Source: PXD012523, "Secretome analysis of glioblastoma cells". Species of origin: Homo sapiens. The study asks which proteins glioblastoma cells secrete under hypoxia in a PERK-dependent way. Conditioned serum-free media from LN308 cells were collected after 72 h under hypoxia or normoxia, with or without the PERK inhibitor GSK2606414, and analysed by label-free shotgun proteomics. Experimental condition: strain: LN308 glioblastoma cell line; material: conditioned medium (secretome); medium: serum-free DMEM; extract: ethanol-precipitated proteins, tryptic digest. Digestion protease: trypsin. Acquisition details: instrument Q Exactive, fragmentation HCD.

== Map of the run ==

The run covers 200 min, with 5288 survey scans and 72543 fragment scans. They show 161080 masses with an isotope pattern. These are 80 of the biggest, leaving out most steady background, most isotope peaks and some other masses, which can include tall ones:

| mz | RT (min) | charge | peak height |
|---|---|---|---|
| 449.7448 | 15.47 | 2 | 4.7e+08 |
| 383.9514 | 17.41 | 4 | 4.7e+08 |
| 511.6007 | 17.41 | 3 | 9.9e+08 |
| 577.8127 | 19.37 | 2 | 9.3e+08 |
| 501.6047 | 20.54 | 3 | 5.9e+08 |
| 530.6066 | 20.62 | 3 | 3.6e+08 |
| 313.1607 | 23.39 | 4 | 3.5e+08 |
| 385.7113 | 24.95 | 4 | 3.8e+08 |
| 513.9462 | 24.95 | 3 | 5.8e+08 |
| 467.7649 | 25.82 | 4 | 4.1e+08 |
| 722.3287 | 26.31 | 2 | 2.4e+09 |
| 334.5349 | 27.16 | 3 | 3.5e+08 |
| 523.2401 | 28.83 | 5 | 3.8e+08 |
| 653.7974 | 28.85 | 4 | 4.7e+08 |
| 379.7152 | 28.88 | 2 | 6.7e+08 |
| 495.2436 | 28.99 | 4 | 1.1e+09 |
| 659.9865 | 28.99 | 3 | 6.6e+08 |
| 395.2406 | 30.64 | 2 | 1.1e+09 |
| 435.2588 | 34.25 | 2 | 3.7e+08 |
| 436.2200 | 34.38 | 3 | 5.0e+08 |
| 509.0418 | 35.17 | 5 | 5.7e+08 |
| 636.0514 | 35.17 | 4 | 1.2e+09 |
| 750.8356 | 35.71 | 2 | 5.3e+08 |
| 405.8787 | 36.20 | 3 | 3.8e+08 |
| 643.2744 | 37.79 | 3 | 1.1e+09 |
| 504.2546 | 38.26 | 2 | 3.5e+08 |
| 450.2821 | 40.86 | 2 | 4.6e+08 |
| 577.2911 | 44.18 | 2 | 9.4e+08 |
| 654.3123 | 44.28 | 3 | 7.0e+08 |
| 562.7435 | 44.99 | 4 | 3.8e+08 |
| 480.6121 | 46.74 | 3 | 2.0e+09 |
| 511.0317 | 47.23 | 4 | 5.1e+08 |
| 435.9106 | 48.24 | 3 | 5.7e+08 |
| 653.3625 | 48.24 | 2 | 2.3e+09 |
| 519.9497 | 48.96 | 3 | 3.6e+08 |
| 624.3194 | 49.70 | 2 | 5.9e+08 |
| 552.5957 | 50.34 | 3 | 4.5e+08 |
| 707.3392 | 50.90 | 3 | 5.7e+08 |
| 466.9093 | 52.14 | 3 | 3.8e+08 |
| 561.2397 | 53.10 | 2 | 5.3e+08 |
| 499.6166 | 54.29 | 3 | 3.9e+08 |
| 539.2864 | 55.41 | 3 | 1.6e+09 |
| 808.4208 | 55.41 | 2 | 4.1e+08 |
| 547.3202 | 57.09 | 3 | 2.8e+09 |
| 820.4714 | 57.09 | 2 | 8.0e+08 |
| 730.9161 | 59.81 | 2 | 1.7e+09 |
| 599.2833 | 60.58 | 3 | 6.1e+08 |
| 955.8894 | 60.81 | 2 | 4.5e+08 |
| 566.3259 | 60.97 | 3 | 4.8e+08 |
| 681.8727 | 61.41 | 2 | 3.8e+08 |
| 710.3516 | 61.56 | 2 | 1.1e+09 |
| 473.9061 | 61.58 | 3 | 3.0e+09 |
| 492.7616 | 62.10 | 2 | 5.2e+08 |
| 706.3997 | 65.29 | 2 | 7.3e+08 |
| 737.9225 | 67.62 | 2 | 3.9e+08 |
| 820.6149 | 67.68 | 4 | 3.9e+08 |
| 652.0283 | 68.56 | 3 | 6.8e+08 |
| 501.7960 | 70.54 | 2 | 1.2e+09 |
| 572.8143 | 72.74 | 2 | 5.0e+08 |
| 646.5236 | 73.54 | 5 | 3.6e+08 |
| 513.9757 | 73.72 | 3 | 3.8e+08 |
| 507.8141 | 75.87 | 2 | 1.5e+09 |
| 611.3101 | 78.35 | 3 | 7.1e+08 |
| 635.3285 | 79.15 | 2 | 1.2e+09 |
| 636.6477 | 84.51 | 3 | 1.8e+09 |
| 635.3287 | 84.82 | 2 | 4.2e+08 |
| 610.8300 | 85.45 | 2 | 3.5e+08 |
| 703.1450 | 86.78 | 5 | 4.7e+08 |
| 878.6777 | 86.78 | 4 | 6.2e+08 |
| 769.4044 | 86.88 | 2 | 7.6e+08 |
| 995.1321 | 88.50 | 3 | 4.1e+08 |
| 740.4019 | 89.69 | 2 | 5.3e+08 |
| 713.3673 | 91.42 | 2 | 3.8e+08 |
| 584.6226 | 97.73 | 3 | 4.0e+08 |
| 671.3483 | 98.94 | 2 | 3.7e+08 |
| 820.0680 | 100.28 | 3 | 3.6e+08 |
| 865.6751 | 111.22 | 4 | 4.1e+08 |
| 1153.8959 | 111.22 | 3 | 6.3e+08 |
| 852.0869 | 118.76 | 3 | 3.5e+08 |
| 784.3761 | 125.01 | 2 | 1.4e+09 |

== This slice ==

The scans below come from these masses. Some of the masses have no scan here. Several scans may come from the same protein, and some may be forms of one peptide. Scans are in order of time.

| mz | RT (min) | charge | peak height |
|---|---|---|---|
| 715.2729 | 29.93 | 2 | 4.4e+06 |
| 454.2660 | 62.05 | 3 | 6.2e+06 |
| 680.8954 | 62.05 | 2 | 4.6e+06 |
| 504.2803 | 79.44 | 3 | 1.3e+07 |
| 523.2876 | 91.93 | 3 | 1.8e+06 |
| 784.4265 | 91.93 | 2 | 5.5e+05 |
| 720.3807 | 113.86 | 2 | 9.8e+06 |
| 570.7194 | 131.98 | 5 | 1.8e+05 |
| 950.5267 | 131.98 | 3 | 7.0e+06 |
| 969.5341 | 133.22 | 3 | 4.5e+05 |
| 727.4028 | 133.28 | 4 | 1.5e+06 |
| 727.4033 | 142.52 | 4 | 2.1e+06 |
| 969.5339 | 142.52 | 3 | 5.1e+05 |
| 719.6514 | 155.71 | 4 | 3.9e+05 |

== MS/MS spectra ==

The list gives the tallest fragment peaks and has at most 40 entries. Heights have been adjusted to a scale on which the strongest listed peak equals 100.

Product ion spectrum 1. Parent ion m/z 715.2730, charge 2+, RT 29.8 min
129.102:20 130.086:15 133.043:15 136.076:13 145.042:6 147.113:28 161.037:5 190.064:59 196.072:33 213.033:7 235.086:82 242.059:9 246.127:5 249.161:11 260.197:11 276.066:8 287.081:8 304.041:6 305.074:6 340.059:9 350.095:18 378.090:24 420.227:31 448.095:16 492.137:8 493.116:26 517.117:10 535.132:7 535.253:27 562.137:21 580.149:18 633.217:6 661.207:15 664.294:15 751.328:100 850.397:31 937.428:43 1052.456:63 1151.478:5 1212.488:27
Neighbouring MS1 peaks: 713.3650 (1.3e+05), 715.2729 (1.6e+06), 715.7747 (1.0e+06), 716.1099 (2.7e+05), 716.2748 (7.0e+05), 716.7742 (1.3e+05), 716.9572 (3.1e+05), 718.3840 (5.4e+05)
Candidates:
1. (+57.02)-C(+57.02)C(+57.02)DSVSEDC(+57.02)IK 90%
Protein: Vitamin D-binding protein (GC, Q3MHN5, Bos taurus), a common contaminant
Ions assigned: 129.102: y1-H2O+ | 130.086: y1-NH3+ | 133.043: C(cam) immonium | 147.113: y1+ | 190.064: a1+ | 260.197: y2+ | 276.066: int. C(+57.02)D | 350.095: a2+ | 378.090: b2+ | 420.227: y3+ | 492.137: int. SEDC(+57.02) | 493.116: b3+ | 535.253: y4+ | 562.137: b4-H2O+ | 580.149: b4+ | 661.207: b5-H2O+ | 664.294: y5+ | 751.328: y6+ | 850.397: y7+ | 937.428: y8+ | 1052.456: y9+ | 1212.488: y10+

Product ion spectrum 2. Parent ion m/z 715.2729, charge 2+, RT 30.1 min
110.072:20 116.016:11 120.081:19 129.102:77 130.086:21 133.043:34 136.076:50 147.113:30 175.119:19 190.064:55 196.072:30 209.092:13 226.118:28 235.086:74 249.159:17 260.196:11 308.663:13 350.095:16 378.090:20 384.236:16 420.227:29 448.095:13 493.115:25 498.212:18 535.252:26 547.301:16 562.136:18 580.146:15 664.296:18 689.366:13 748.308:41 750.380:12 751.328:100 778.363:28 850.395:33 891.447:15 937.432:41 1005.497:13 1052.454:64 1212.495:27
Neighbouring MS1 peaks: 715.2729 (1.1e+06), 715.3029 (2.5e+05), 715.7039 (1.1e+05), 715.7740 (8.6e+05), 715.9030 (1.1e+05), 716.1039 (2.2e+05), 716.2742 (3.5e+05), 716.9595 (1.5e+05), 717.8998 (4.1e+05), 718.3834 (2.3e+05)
The same precursor as scan 1 and at about the same time. Shared peaks include that scan's y3+, y4+, y5+, y6+, y7+, y8+, y9+ and y10+.
Candidates:
1. (+57.02)-C(+57.02)C(+57.02)DSVSEDC(+57.02)IK 90%
Protein: Vitamin D-binding protein (GC, Q3MHN5, Bos taurus), a common contaminant
Ions assigned: 129.102: y1-H2O+ | 130.086: y1-NH3+ | 133.043: C(cam) immonium | 147.113: y1+ | 190.064: a1+ | 260.196: y2+ | 350.095: a2+ | 378.090: b2+ | 420.227: y3+ | 493.115: b3+ | 535.252: y4+ | 562.136: b4-H2O+ | 580.146: b4+ | 664.296: y5+ | 751.328: y6+ | 850.395: y7+ | 937.432: y8+ | 1052.454: y9+ | 1212.495: y10+

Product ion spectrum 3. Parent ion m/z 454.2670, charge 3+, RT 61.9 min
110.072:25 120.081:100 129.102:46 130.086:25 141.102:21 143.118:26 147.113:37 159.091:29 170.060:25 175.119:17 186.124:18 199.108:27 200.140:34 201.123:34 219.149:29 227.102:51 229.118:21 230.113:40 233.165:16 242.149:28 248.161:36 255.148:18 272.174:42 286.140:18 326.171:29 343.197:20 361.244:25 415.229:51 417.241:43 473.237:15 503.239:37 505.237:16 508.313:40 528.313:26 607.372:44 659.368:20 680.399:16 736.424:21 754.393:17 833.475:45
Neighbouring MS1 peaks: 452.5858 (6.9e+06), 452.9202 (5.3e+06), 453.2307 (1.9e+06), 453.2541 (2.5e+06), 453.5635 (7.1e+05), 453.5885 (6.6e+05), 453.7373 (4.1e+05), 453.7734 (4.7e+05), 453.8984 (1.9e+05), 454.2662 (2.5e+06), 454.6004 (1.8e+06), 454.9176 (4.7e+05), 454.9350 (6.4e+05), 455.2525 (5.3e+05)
Candidates:
1. (+57.02)-KTQIPEVFLTK 80%
2. K(+57.02)TQIPEVFLTK 10%
These differ only in where the modification sits.
Protein: Vitamin D-binding protein (GC, Q3MHN5, Bos taurus), a common contaminant
Ions assigned for the first candidate: 120.081: F immonium | 129.102: y1-H2O+ | 130.086: y1-NH3+ | 147.113: y1+ | 186.124: b1+ | 199.108: int. PE-CO | 201.123: int. EV-CO | 227.102: int. PE | 229.118: int. EV | 230.113: int. TQ | 242.149: int. QI | 248.161: y2+ | 326.171: int. PEV | 343.197: int. TQI | 361.244: y3+ | 415.229: b3+ | 417.241: y7++ | 473.237: int. PEVF | 508.313: y4+ | 528.313: b4+ | 736.424: y6+ | 833.475: y7+

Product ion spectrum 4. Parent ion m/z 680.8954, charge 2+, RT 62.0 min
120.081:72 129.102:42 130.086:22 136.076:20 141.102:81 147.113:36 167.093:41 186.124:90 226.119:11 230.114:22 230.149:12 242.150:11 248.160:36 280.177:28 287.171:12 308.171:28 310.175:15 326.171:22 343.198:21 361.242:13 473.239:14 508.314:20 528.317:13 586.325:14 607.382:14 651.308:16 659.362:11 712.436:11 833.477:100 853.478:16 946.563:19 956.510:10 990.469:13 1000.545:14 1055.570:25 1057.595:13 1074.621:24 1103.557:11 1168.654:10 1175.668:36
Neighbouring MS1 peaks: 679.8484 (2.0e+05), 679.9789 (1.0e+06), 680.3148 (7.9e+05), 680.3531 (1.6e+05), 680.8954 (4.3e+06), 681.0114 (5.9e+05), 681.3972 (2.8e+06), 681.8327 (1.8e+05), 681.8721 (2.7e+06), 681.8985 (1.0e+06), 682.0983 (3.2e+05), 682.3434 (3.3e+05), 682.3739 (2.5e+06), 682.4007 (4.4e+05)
Candidates:
1. (+57.02)-KTQIPEVFLTK 50%
2. K(+57.02)TQIPEVFLTK 40%
These differ only in where the modification sits.
Protein: Vitamin D-binding protein (GC, Q3MHN5, Bos taurus), a common contaminant
Ions assigned for the first candidate: 120.081: F immonium | 129.102: y1-H2O+ | 130.086: y1-NH3+ | 147.113: y1+ | 186.124: b1+ | 230.114: int. TQ | 230.149: y2-H2O+ | 242.150: int. QI | 248.160: y2+ | 287.171: b2+ | 326.171: int. PEV | 343.198: int. TQI | 361.242: y3+ | 473.239: int. PEVF | 508.314: y4+ | 528.317: b4+ | 586.325: int. PEVFL | 607.382: y5+ | 833.477: y7+ | 853.478: b7+ | 946.563: y8+ | 1000.545: b8+ | 1057.595: y9-NH3+ | 1074.621: y9+ | 1175.668: y10+

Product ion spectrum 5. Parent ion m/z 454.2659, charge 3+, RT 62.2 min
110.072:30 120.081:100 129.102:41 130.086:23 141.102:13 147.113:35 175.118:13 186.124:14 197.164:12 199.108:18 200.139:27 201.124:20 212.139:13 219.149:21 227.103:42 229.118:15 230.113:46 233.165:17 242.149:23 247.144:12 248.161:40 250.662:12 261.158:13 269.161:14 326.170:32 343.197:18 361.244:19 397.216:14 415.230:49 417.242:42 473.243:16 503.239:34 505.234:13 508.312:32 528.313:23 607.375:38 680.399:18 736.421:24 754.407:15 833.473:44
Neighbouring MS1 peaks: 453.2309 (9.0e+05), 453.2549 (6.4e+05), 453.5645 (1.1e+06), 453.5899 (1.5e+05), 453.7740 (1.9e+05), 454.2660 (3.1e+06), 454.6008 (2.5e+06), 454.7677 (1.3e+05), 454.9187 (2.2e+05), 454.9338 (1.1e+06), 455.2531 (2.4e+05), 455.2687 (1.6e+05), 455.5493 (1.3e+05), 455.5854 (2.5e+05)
Candidates:
1. (+57.02)-KTQIPEVFLTK 80%
2. K(+57.02)TQIPEVFLTK 5%
These differ only in where the modification sits.
Protein: Vitamin D-binding protein (GC, Q3MHN5, Bos taurus), a common contaminant
Ions assigned for the first candidate: 120.081: F immonium | 129.102: y1-H2O+ | 130.086: y1-NH3+ | 147.113: y1+ | 186.124: b1+ | 199.108: int. PE-CO | 201.124: int. EV-CO | 219.149: int. VF-CO | 227.103: int. PE | 229.118: int. EV | 230.113: int. TQ | 233.165: int. FL-CO | 242.149: int. QI | 247.144: int. VF | 248.161: y2+ | 261.158: int. FL | 269.161: b2-H2O+ | 326.170: int. PEV | 343.197: int. TQI | 361.244: y3+ | 397.216: b3-H2O+ | 415.230: b3+ | 417.242: y7++ | 473.243: int. PEVF | 508.312: y4+ | 528.313: b4+ | 607.375: y5+ | 736.421: y6+ | 754.407: b6+ | 833.473: y7+

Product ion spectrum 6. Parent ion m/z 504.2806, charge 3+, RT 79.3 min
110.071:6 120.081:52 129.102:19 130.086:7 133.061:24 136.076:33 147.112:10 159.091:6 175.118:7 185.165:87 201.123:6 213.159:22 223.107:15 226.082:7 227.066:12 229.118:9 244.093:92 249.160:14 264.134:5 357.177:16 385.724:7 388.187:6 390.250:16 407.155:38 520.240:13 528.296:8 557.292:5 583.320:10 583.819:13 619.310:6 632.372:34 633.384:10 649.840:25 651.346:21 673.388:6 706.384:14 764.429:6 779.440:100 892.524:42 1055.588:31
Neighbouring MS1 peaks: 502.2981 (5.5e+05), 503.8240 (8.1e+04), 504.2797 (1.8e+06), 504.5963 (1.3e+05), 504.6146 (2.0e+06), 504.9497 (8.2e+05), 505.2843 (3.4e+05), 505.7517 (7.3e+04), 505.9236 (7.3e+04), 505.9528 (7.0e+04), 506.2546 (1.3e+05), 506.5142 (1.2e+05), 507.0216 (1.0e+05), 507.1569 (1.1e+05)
Candidates:
1. VLDQYIFELSRK 99%
Protein: Vitamin D-binding protein (GC, Q3MHN5, Bos taurus), a common contaminant
Ions assigned: 120.081: F immonium | 129.102: y1-H2O+ | 130.086: y1-NH3+ | 136.076: Y immonium | 147.112: y1+ | 185.165: a2+ | 201.123: int. LS | 213.159: b2+ | 229.118: int. LD | 244.093: int. DQ | 357.177: int. LDQ | 390.250: y3+ | 407.155: int. DQY | 520.240: int. LDQY | 528.296: y8++ | 583.320: y9-H2O++ | 583.819: y9-NH3++ | 619.310: b5+ | 632.372: y5+ | 649.840: y10++ | 706.384: y11++ | 779.440: y6+ | 892.524: y7+ | 1055.588: y8+

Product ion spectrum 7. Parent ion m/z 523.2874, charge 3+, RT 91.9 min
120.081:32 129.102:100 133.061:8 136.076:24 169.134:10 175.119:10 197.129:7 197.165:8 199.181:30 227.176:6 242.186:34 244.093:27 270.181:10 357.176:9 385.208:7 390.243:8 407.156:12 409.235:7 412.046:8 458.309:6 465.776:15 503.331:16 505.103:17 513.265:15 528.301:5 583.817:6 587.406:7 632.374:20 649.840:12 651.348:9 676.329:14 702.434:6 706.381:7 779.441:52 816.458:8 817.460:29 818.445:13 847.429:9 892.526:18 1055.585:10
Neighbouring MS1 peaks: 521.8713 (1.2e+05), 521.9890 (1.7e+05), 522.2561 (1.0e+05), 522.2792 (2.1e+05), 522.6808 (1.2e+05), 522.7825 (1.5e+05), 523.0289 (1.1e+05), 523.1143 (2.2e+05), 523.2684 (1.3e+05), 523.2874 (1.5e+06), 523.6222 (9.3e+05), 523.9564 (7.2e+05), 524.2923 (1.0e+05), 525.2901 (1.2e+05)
Against scan 6, the neutral mass is about 57.02 Da heavier. The peaks in common include scan 6's y3+, y5+, y6+, y7+, y8+, y8++, y10++ and y11++. Moved by the same mass: that scan's b2+ to 270.181, b5+ to 676.329.
Candidates:
1. (+57.02)-VLDQYIFELSRK 90%
Protein: Vitamin D-binding protein (GC, Q3MHN5, Bos taurus), a common contaminant
Ions assigned: 120.081: F immonium | 129.102: a1+ | 136.076: Y immonium | 242.186: a2+ | 244.093: int. DQ | 270.181: b2+ | 357.176: int. LDQ | 385.208: b3+ | 390.243: y3+ | 407.156: int. DQY | 503.331: y4+ | 513.265: b4+ | 528.301: y8++ | 583.817: y9-NH3++ | 632.374: y5+ | 649.840: y10++ | 676.329: b5+ | 706.381: y11++ | 779.441: y6+ | 892.526: y7+ | 1055.585: y8+

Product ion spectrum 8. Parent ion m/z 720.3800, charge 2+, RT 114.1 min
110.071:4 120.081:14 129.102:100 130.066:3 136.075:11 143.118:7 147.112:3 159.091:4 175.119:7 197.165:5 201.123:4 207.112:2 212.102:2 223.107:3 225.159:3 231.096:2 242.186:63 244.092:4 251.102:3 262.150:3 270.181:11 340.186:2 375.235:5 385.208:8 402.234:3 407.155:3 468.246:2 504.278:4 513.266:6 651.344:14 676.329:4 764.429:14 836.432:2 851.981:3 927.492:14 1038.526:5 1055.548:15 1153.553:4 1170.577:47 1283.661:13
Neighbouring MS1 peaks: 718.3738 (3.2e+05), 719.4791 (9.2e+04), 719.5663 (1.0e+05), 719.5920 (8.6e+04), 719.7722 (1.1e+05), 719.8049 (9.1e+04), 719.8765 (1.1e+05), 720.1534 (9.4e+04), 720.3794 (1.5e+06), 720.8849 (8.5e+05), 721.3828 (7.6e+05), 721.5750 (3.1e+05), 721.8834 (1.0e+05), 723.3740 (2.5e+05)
Against scan 7, this peptide measures about 128.09 Da lighter. Shared peaks include scan 7's b2+, b3+, b4+ and b5+. Moved by the same mass: scan 7's y3+ to 262.150 (y2+ here), y4+ to 375.235 (y3+ here), y5+ to 504.278 (y4+ here), y6+ to 651.344 (y5+ here), y7+ to 764.429 (y6+ here).
Candidates:
1. (+57.02)-VLDQYIFELSR 85%
Protein: Vitamin D-binding protein (GC, Q3MHN5, Bos taurus), a common contaminant
Ions assigned: 120.081: F immonium | 129.102: a1+ | 136.075: Y immonium | 175.119: y1+ | 201.123: int. LS | 242.186: a2+ | 244.092: int. DQ | 262.150: y2+ | 270.181: b2+ | 375.235: y3+ | 385.208: b3+ | 407.155: int. DQY | 504.278: y4+ | 513.266: b4+ | 651.344: y5+ | 676.329: b5+ | 764.429: y6+ | 927.492: y7+ | 1038.526: y8-NH3+ | 1055.548: y8+ | 1153.553: y9-NH3+ | 1170.577: y9+ | 1283.661: y10+

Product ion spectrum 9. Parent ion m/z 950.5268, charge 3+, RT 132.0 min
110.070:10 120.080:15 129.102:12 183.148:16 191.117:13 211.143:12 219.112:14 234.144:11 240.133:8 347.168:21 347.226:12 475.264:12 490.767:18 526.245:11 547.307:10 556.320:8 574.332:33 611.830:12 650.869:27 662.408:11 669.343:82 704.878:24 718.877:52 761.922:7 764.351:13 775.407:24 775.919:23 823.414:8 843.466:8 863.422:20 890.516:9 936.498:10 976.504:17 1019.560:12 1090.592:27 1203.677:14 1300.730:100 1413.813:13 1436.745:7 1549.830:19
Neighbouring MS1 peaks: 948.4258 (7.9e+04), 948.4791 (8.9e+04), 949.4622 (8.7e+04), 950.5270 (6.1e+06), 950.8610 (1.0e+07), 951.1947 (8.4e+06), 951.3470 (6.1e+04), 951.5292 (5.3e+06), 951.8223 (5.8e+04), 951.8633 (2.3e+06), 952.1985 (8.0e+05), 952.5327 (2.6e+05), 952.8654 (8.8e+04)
Candidates:
1. FAQKVPTAHLEDVLPLAEDITTILSK 99%
Protein: Vitamin D-binding protein (GC, Q3MHN5, Bos taurus), a common contaminant
Ions assigned: 110.070: H immonium | 120.080: F immonium | 129.102: y1-H2O+ | 183.148: int. LP-CO | 191.117: a2+ | 211.143: int. LP | 219.112: b2+ | 234.144: y2+ | 347.168: b3+ | 347.226: y3+ | 475.264: b4+ | 490.767: b9++ | 526.245: int. PLAED | 547.307: b10++ | 556.320: b5-H2O+ | 574.332: b5+ | 611.830: b11++ | 650.869: y12++ | 662.408: y6+ | 669.343: b12++ | 718.877: b13++ | 843.466: b8+ | 890.516: y8+ | 1019.560: y9+ | 1090.592: y10+ | 1203.677: y11+ | 1300.730: y12+ | 1413.813: y13+ | 1436.745: b13+ | 1549.830: b14+

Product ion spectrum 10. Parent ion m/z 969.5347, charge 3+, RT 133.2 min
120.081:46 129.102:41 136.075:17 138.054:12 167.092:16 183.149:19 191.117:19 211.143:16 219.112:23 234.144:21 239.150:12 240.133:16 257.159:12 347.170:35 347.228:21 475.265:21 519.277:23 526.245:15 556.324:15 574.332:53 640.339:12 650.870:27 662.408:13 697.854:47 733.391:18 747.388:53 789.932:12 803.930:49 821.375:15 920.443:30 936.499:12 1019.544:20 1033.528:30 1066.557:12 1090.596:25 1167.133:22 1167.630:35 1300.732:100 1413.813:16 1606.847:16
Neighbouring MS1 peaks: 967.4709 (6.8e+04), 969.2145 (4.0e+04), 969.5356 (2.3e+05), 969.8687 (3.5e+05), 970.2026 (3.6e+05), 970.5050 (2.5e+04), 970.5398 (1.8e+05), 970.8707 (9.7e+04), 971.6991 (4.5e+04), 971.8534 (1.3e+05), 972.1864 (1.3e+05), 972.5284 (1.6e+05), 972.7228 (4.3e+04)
Against scan 9, this peptide measures about 57.02 Da heavier. The peaks in common include that scan's b5+, y2+, y3+, y6+, y10+, y12+, y12++ and y13+. Shifted by that mass, divided by the ion's charge: that scan's b9++ to 519.277, b11++ to 640.339, b12++ to 697.854, b13++ to 747.388, b14+ to 1606.847.
Candidates:
1. FAQKVPTAH(+57.02)LEDVLPLAEDITTILSK 70%
Protein: Vitamin D-binding protein (GC, Q3MHN5, Bos taurus), a common contaminant, if the peptide is right
Ions assigned: 120.081: F immonium | 129.102: y1-H2O+ | 183.149: int. LP-CO | 191.117: a2+ | 211.143: int. LP | 219.112: b2+ | 234.144: y2+ | 257.159: int. QK | 347.170: b3+ | 347.228: y3+ | 475.265: b4+ | 519.277: b9++ | 526.245: int. PLAED | 556.324: b5-H2O+ | 574.332: b5+ | 640.339: b11++ | 650.870: y12++ | 662.408: y6+ | 697.854: b12++ | 747.388: b13++ | 803.930: b14++ | 1066.557: b19++ | 1090.596: y10+ | 1167.133: y21++ | 1167.630: y21++ iso1 | 1300.732: y12+ | 1413.813: y13+ | 1606.847: b14+

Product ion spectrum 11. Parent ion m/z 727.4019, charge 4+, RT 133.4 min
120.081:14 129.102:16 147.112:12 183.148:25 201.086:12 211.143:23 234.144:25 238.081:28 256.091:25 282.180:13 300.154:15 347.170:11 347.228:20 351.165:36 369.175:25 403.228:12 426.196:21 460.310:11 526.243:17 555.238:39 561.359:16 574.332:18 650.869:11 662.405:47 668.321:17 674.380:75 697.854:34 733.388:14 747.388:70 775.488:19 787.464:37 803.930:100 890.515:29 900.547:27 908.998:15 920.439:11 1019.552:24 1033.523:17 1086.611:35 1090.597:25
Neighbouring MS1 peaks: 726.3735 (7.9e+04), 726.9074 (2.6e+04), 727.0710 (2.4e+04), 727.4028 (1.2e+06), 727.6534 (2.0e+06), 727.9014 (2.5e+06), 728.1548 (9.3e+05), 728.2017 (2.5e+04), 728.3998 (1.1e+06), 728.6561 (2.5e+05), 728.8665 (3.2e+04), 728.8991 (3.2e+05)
Compared with scan 9, the neutral mass is about 57.02 Da heavier. Recurring here: that scan's b5+, y2+, y3+, y6+, y8+, y9+, y10+ and y12++. Shifted by that mass, divided by the ion's charge: that scan's b12++ to 697.854, b13++ to 747.388.
Candidates:
1. FAQKVPTAH(+57.02)LEDVLPLAEDITTILSK 60%
2. FAQKVPTAHLE(+57.02)DVLPLAEDITTILSK 5%
These differ only in where the modification sits.
Protein: Vitamin D-binding protein (GC, Q3MHN5, Bos taurus), a common contaminant, if the peptide is right
Ions assigned for the first candidate: 120.081: F immonium | 129.102: y1-H2O+ | 147.112: y1+ | 183.148: int. LP-CO | 201.086: int. AE | 211.143: int. LP | 234.144: y2+ | 282.180: int. PLA | 347.170: b3+ | 347.228: y3+ | 460.310: y4+ | 561.359: y5+ | 574.332: b5+ | 650.869: y12++ | 662.405: y6+ | 697.854: b12++ | 747.388: b13++ | 775.488: y7+ | 803.930: b14++ | 890.515: y8+ | 908.998: b16++ | 1019.552: y9+ | 1090.597: y10+

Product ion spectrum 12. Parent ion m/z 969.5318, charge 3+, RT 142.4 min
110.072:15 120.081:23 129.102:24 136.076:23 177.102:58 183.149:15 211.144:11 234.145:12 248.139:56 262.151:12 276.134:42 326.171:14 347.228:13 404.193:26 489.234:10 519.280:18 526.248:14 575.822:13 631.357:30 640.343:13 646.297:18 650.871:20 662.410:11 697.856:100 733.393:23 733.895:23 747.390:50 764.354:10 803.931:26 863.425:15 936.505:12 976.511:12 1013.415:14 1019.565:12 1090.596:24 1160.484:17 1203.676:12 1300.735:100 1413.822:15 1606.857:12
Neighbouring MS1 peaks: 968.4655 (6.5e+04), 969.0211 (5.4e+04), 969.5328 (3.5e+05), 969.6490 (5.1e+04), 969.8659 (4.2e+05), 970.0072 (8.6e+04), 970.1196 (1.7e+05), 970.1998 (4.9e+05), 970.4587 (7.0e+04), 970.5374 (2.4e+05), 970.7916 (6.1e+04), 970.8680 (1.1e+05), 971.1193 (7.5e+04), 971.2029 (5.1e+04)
Relative to scan 9, the neutral mass is about 57.02 Da heavier. Shared peaks include that scan's y3+, y6+, y9+, y10+, y11+, y12+, y12++ and y13+. Shifted by that mass, divided by the ion's charge: that scan's b2+ to 276.134, b3+ to 404.193, b5+ to 631.357, b9++ to 519.280, b10++ to 575.822.
Candidates:
1. (+57.02)-FAQKVPTAHLEDVLPLAEDITTILSK 70%
Protein: Vitamin D-binding protein (GC, Q3MHN5, Bos taurus), a common contaminant, if the peptide is right
Ions assigned: 110.072: H immonium | 120.081: F immonium | 129.102: y1-H2O+ | 177.102: a1+ | 183.149: int. LP-CO | 211.144: int. LP | 234.145: y2+ | 248.139: a2+ | 276.134: b2+ | 347.228: y3+ | 404.193: b3+ | 519.280: b9++ | 526.248: int. PLAED | 575.822: b10++ | 631.357: b5+ | 640.343: b11++ | 650.871: y12++ | 662.410: y6+ | 697.856: b12++ | 747.390: b13++ | 803.931: b14++ | 1019.565: y9+ | 1090.596: y10+ | 1203.676: y11+ | 1300.735: y12+ | 1413.822: y13+ | 1606.857: b14+

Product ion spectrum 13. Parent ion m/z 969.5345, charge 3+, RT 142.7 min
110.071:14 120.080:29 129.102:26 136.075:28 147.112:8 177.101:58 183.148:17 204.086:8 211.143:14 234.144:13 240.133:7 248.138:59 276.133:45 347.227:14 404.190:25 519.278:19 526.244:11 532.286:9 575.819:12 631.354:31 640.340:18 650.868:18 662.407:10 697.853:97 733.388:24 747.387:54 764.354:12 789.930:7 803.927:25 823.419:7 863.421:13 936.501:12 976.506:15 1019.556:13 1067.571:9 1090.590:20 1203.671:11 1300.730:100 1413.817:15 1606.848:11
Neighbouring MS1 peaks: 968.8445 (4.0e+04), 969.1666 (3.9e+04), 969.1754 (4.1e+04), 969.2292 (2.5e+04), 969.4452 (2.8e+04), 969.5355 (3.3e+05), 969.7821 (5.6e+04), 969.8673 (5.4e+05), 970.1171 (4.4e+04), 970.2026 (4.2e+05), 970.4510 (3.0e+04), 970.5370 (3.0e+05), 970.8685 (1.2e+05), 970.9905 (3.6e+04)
Against scan 9, this peptide measures about 57.02 Da heavier. Shared peaks include scan 9's y3+, y6+, y9+, y10+, y11+, y12+, y12++ and y13+. Moved by the same mass, divided by the ion's charge: scan 9's b2+ to 276.133, b3+ to 404.190, b4+ to 532.286, b5+ to 631.354, b9++ to 519.278.
Candidates:
1. (+57.02)-FAQKVPTAHLEDVLPLAEDITTILSK 70%
Protein: Vitamin D-binding protein (GC, Q3MHN5, Bos taurus), a common contaminant, if the peptide is right
Ions assigned: 110.071: H immonium | 120.080: F immonium | 129.102: y1-H2O+ | 147.112: y1+ | 177.101: a1+ | 183.148: int. LP-CO | 211.143: int. LP | 234.144: y2+ | 248.138: a2+ | 276.133: b2+ | 347.227: y3+ | 404.190: b3+ | 519.278: b9++ | 532.286: b4+ | 575.819: b10++ | 631.354: b5+ | 640.340: b11++ | 650.868: y12++ | 662.407: y6+ | 697.853: b12++ | 747.387: b13++ | 803.927: b14++ | 1019.556: y9+ | 1090.590: y10+ | 1203.671: y11+ | 1300.730: y12+ | 1413.817: y13+ | 1606.848: b14+

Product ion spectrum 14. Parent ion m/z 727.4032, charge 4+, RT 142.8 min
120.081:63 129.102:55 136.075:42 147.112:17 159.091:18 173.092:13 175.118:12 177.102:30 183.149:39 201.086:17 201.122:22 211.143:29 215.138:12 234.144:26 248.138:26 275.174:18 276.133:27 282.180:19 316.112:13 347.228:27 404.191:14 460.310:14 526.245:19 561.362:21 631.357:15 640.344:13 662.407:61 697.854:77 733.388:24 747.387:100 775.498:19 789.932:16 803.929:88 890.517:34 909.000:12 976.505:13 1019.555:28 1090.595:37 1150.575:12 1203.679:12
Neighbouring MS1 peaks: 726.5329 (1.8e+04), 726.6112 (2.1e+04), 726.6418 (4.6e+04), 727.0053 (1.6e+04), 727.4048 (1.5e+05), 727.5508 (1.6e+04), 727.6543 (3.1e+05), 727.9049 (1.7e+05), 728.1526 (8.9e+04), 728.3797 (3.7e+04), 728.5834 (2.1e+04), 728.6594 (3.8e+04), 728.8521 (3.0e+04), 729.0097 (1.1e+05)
Against scan 9, this peptide measures about 57.03 Da heavier. The peaks in common include scan 9's y2+, y3+, y6+, y8+, y9+, y10+ and y11+. Shifted by that mass, divided by the ion's charge: that scan's b2+ to 276.133, b3+ to 404.191, b5+ to 631.357, b11++ to 640.344, b12++ to 697.854.
Candidates:
1. (+57.02)-FAQKVPTAHLEDVLPLAEDITTILSK 70%
Protein: Vitamin D-binding protein (GC, Q3MHN5, Bos taurus), a common contaminant, if the peptide is right
Ions assigned: 120.081: F immonium | 129.102: y1-H2O+ | 147.112: y1+ | 173.092: int. TA | 177.102: a1+ | 183.149: int. LP-CO | 201.086: int. AE | 201.122: int. LS | 211.143: int. LP | 215.138: int. IT | 234.144: y2+ | 248.138: a2+ | 276.133: b2+ | 282.180: int. PLA | 316.112: int. AED | 347.228: y3+ | 404.191: b3+ | 460.310: y4+ | 526.245: int. PLAED | 561.362: y5+ | 631.357: b5+ | 640.344: b11++ | 662.407: y6+ | 697.854: b12++ | 747.387: b13++ | 803.929: b14++ | 890.517: y8+ | 909.000: b16++ | 1019.555: y9+ | 1090.595: y10+ | 1203.679: y11+

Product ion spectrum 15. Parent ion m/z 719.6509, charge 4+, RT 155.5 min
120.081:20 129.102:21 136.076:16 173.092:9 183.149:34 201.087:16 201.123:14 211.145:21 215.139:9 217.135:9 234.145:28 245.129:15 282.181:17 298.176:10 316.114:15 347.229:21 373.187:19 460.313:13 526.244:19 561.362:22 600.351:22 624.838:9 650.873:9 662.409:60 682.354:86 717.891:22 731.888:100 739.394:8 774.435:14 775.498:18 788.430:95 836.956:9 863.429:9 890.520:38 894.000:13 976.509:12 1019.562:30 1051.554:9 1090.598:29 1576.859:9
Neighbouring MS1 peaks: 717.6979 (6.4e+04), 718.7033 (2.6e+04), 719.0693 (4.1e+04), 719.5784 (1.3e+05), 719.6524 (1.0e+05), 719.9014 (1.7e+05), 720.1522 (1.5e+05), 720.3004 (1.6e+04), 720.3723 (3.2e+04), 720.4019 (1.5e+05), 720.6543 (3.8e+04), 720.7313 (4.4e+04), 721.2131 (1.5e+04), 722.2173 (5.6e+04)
Relative to scan 9, this peptide measures about 26.02 Da heavier. Recurring here: that scan's y2+, y3+, y6+, y8+, y9+, y10+ and y12++. Shifted by that mass, divided by the ion's charge: that scan's b2+ to 245.129, b3+ to 373.187, b5+ to 600.351, b11++ to 624.838, b12++ to 682.354.
Candidates:
1. (+26.02)-FAQKVPTAHLEDVLPLAEDITTILSK 85%
Protein: Vitamin D-binding protein (GC, Q3MHN5, Bos taurus), a common contaminant
Ions assigned: 120.081: F immonium | 129.102: y1-H2O+ | 173.092: int. TA | 183.149: int. LP-CO | 201.087: int. AE | 201.123: int. LS | 211.145: int. LP | 215.139: int. IT | 217.135: a2+ | 234.145: y2+ | 245.129: b2+ | 282.181: int. PLA | 298.176: int. VPT | 316.114: int. AED | 347.229: y3+ | 373.187: b3+ | 460.313: y4+ | 561.362: y5+ | 600.351: b5+ | 624.838: b11++ | 650.873: y12++ | 662.409: y6+ | 682.354: b12++ | 731.888: b13++ | 775.498: y7+ | 788.430: b14++ | 836.956: b15++ | 890.520: y8+ | 1019.562: y9+ | 1090.598: y10+

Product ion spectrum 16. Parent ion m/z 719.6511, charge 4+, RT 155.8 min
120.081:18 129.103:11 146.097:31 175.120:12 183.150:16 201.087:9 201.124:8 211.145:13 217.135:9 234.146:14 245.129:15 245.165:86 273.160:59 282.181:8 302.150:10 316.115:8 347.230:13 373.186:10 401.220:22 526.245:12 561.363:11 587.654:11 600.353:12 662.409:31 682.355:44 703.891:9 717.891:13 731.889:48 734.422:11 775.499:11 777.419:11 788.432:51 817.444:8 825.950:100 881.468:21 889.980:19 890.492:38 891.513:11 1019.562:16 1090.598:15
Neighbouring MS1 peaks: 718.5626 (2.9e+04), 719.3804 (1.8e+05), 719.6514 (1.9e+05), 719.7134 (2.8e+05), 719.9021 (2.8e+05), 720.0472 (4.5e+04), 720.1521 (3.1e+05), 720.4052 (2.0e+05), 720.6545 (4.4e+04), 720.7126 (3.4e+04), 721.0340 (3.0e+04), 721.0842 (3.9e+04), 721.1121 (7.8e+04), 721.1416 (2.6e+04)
The same precursor as scan 15 and at about the same time. Shared peaks include that scan's b14++, y2+, y3+, y5+, y6+, y7+, y9+ and y10+.
Candidates:
1. (+26.02)-FAQKVPTAHLEDVLPLAEDITTILSK 85%
Protein: Vitamin D-binding protein (GC, Q3MHN5, Bos taurus), a common contaminant
Ions assigned: 120.081: F immonium | 129.103: y1-H2O+ | 146.097: a1+ | 217.135: a2+ | 234.146: y2+ | 245.129: b2+ | 282.181: int. PLA | 316.115: int. AED | 347.230: y3+ | 373.186: b3+ | 561.363: y5+ | 600.353: b5+ | 662.409: y6+ | 682.355: b12++ | 731.889: b13++ | 775.499: y7+ | 788.432: b14++ | 1019.562: y9+ | 1090.598: y10+

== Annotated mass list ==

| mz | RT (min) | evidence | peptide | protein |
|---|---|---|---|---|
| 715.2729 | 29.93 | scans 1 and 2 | (+57.02)-C(+57.02)C(+57.02)DSVSEDC(+57.02)IK | GC of Bos taurus, a contaminant |
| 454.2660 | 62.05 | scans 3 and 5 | (+57.02)-KTQIPEVFLTK (site uncertain) | GC of Bos taurus, a contaminant |
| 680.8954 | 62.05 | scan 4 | (+57.02)-KTQIPEVFLTK (site uncertain) | GC of Bos taurus, a contaminant |
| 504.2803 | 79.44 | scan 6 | VLDQYIFELSRK | GC of Bos taurus, a contaminant |
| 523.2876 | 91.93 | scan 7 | (+57.02)-VLDQYIFELSRK | GC of Bos taurus, a contaminant |
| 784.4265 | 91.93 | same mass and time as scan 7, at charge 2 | (+57.02)-VLDQYIFELSRK | GC of Bos taurus, a contaminant |
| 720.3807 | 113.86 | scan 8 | (+57.02)-VLDQYIFELSR | GC of Bos taurus, a contaminant |
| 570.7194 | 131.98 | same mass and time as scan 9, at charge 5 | FAQKVPTAHLEDVLPLAEDITTILSK | GC of Bos taurus, a contaminant |
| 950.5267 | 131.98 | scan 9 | FAQKVPTAHLEDVLPLAEDITTILSK | GC of Bos taurus, a contaminant |
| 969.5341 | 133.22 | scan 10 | FAQKVPTAH(+57.02)LEDVLPLAEDITTILSK (uncertain) | GC of Bos taurus, a contaminant, if the peptide is right |
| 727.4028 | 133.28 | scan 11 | FAQKVPTAH(+57.02)LEDVLPLAEDITTILSK (uncertain) | GC of Bos taurus, a contaminant, if the peptide is right |
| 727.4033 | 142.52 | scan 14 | (+57.02)-FAQKVPTAHLEDVLPLAEDITTILSK (uncertain) | GC of Bos taurus, a contaminant, if the peptide is right |
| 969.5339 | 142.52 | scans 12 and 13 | (+57.02)-FAQKVPTAHLEDVLPLAEDITTILSK (uncertain) | GC of Bos taurus, a contaminant, if the peptide is right |
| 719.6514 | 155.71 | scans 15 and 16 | (+26.02)-FAQKVPTAHLEDVLPLAEDITTILSK | GC of Bos taurus, a contaminant |

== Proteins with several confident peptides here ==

- Scans 1, 2, 3, 4, 5, 6, 7, 8, 9, 15 and 16: 5 peptides of Vitamin D-binding protein (GC, Q3MHN5, Bos taurus), a common contaminant. These scans cover residues 239-275 and 341-362 of its 474 residues. Scans 10, 11, 12, 13 and 14 may belong here too.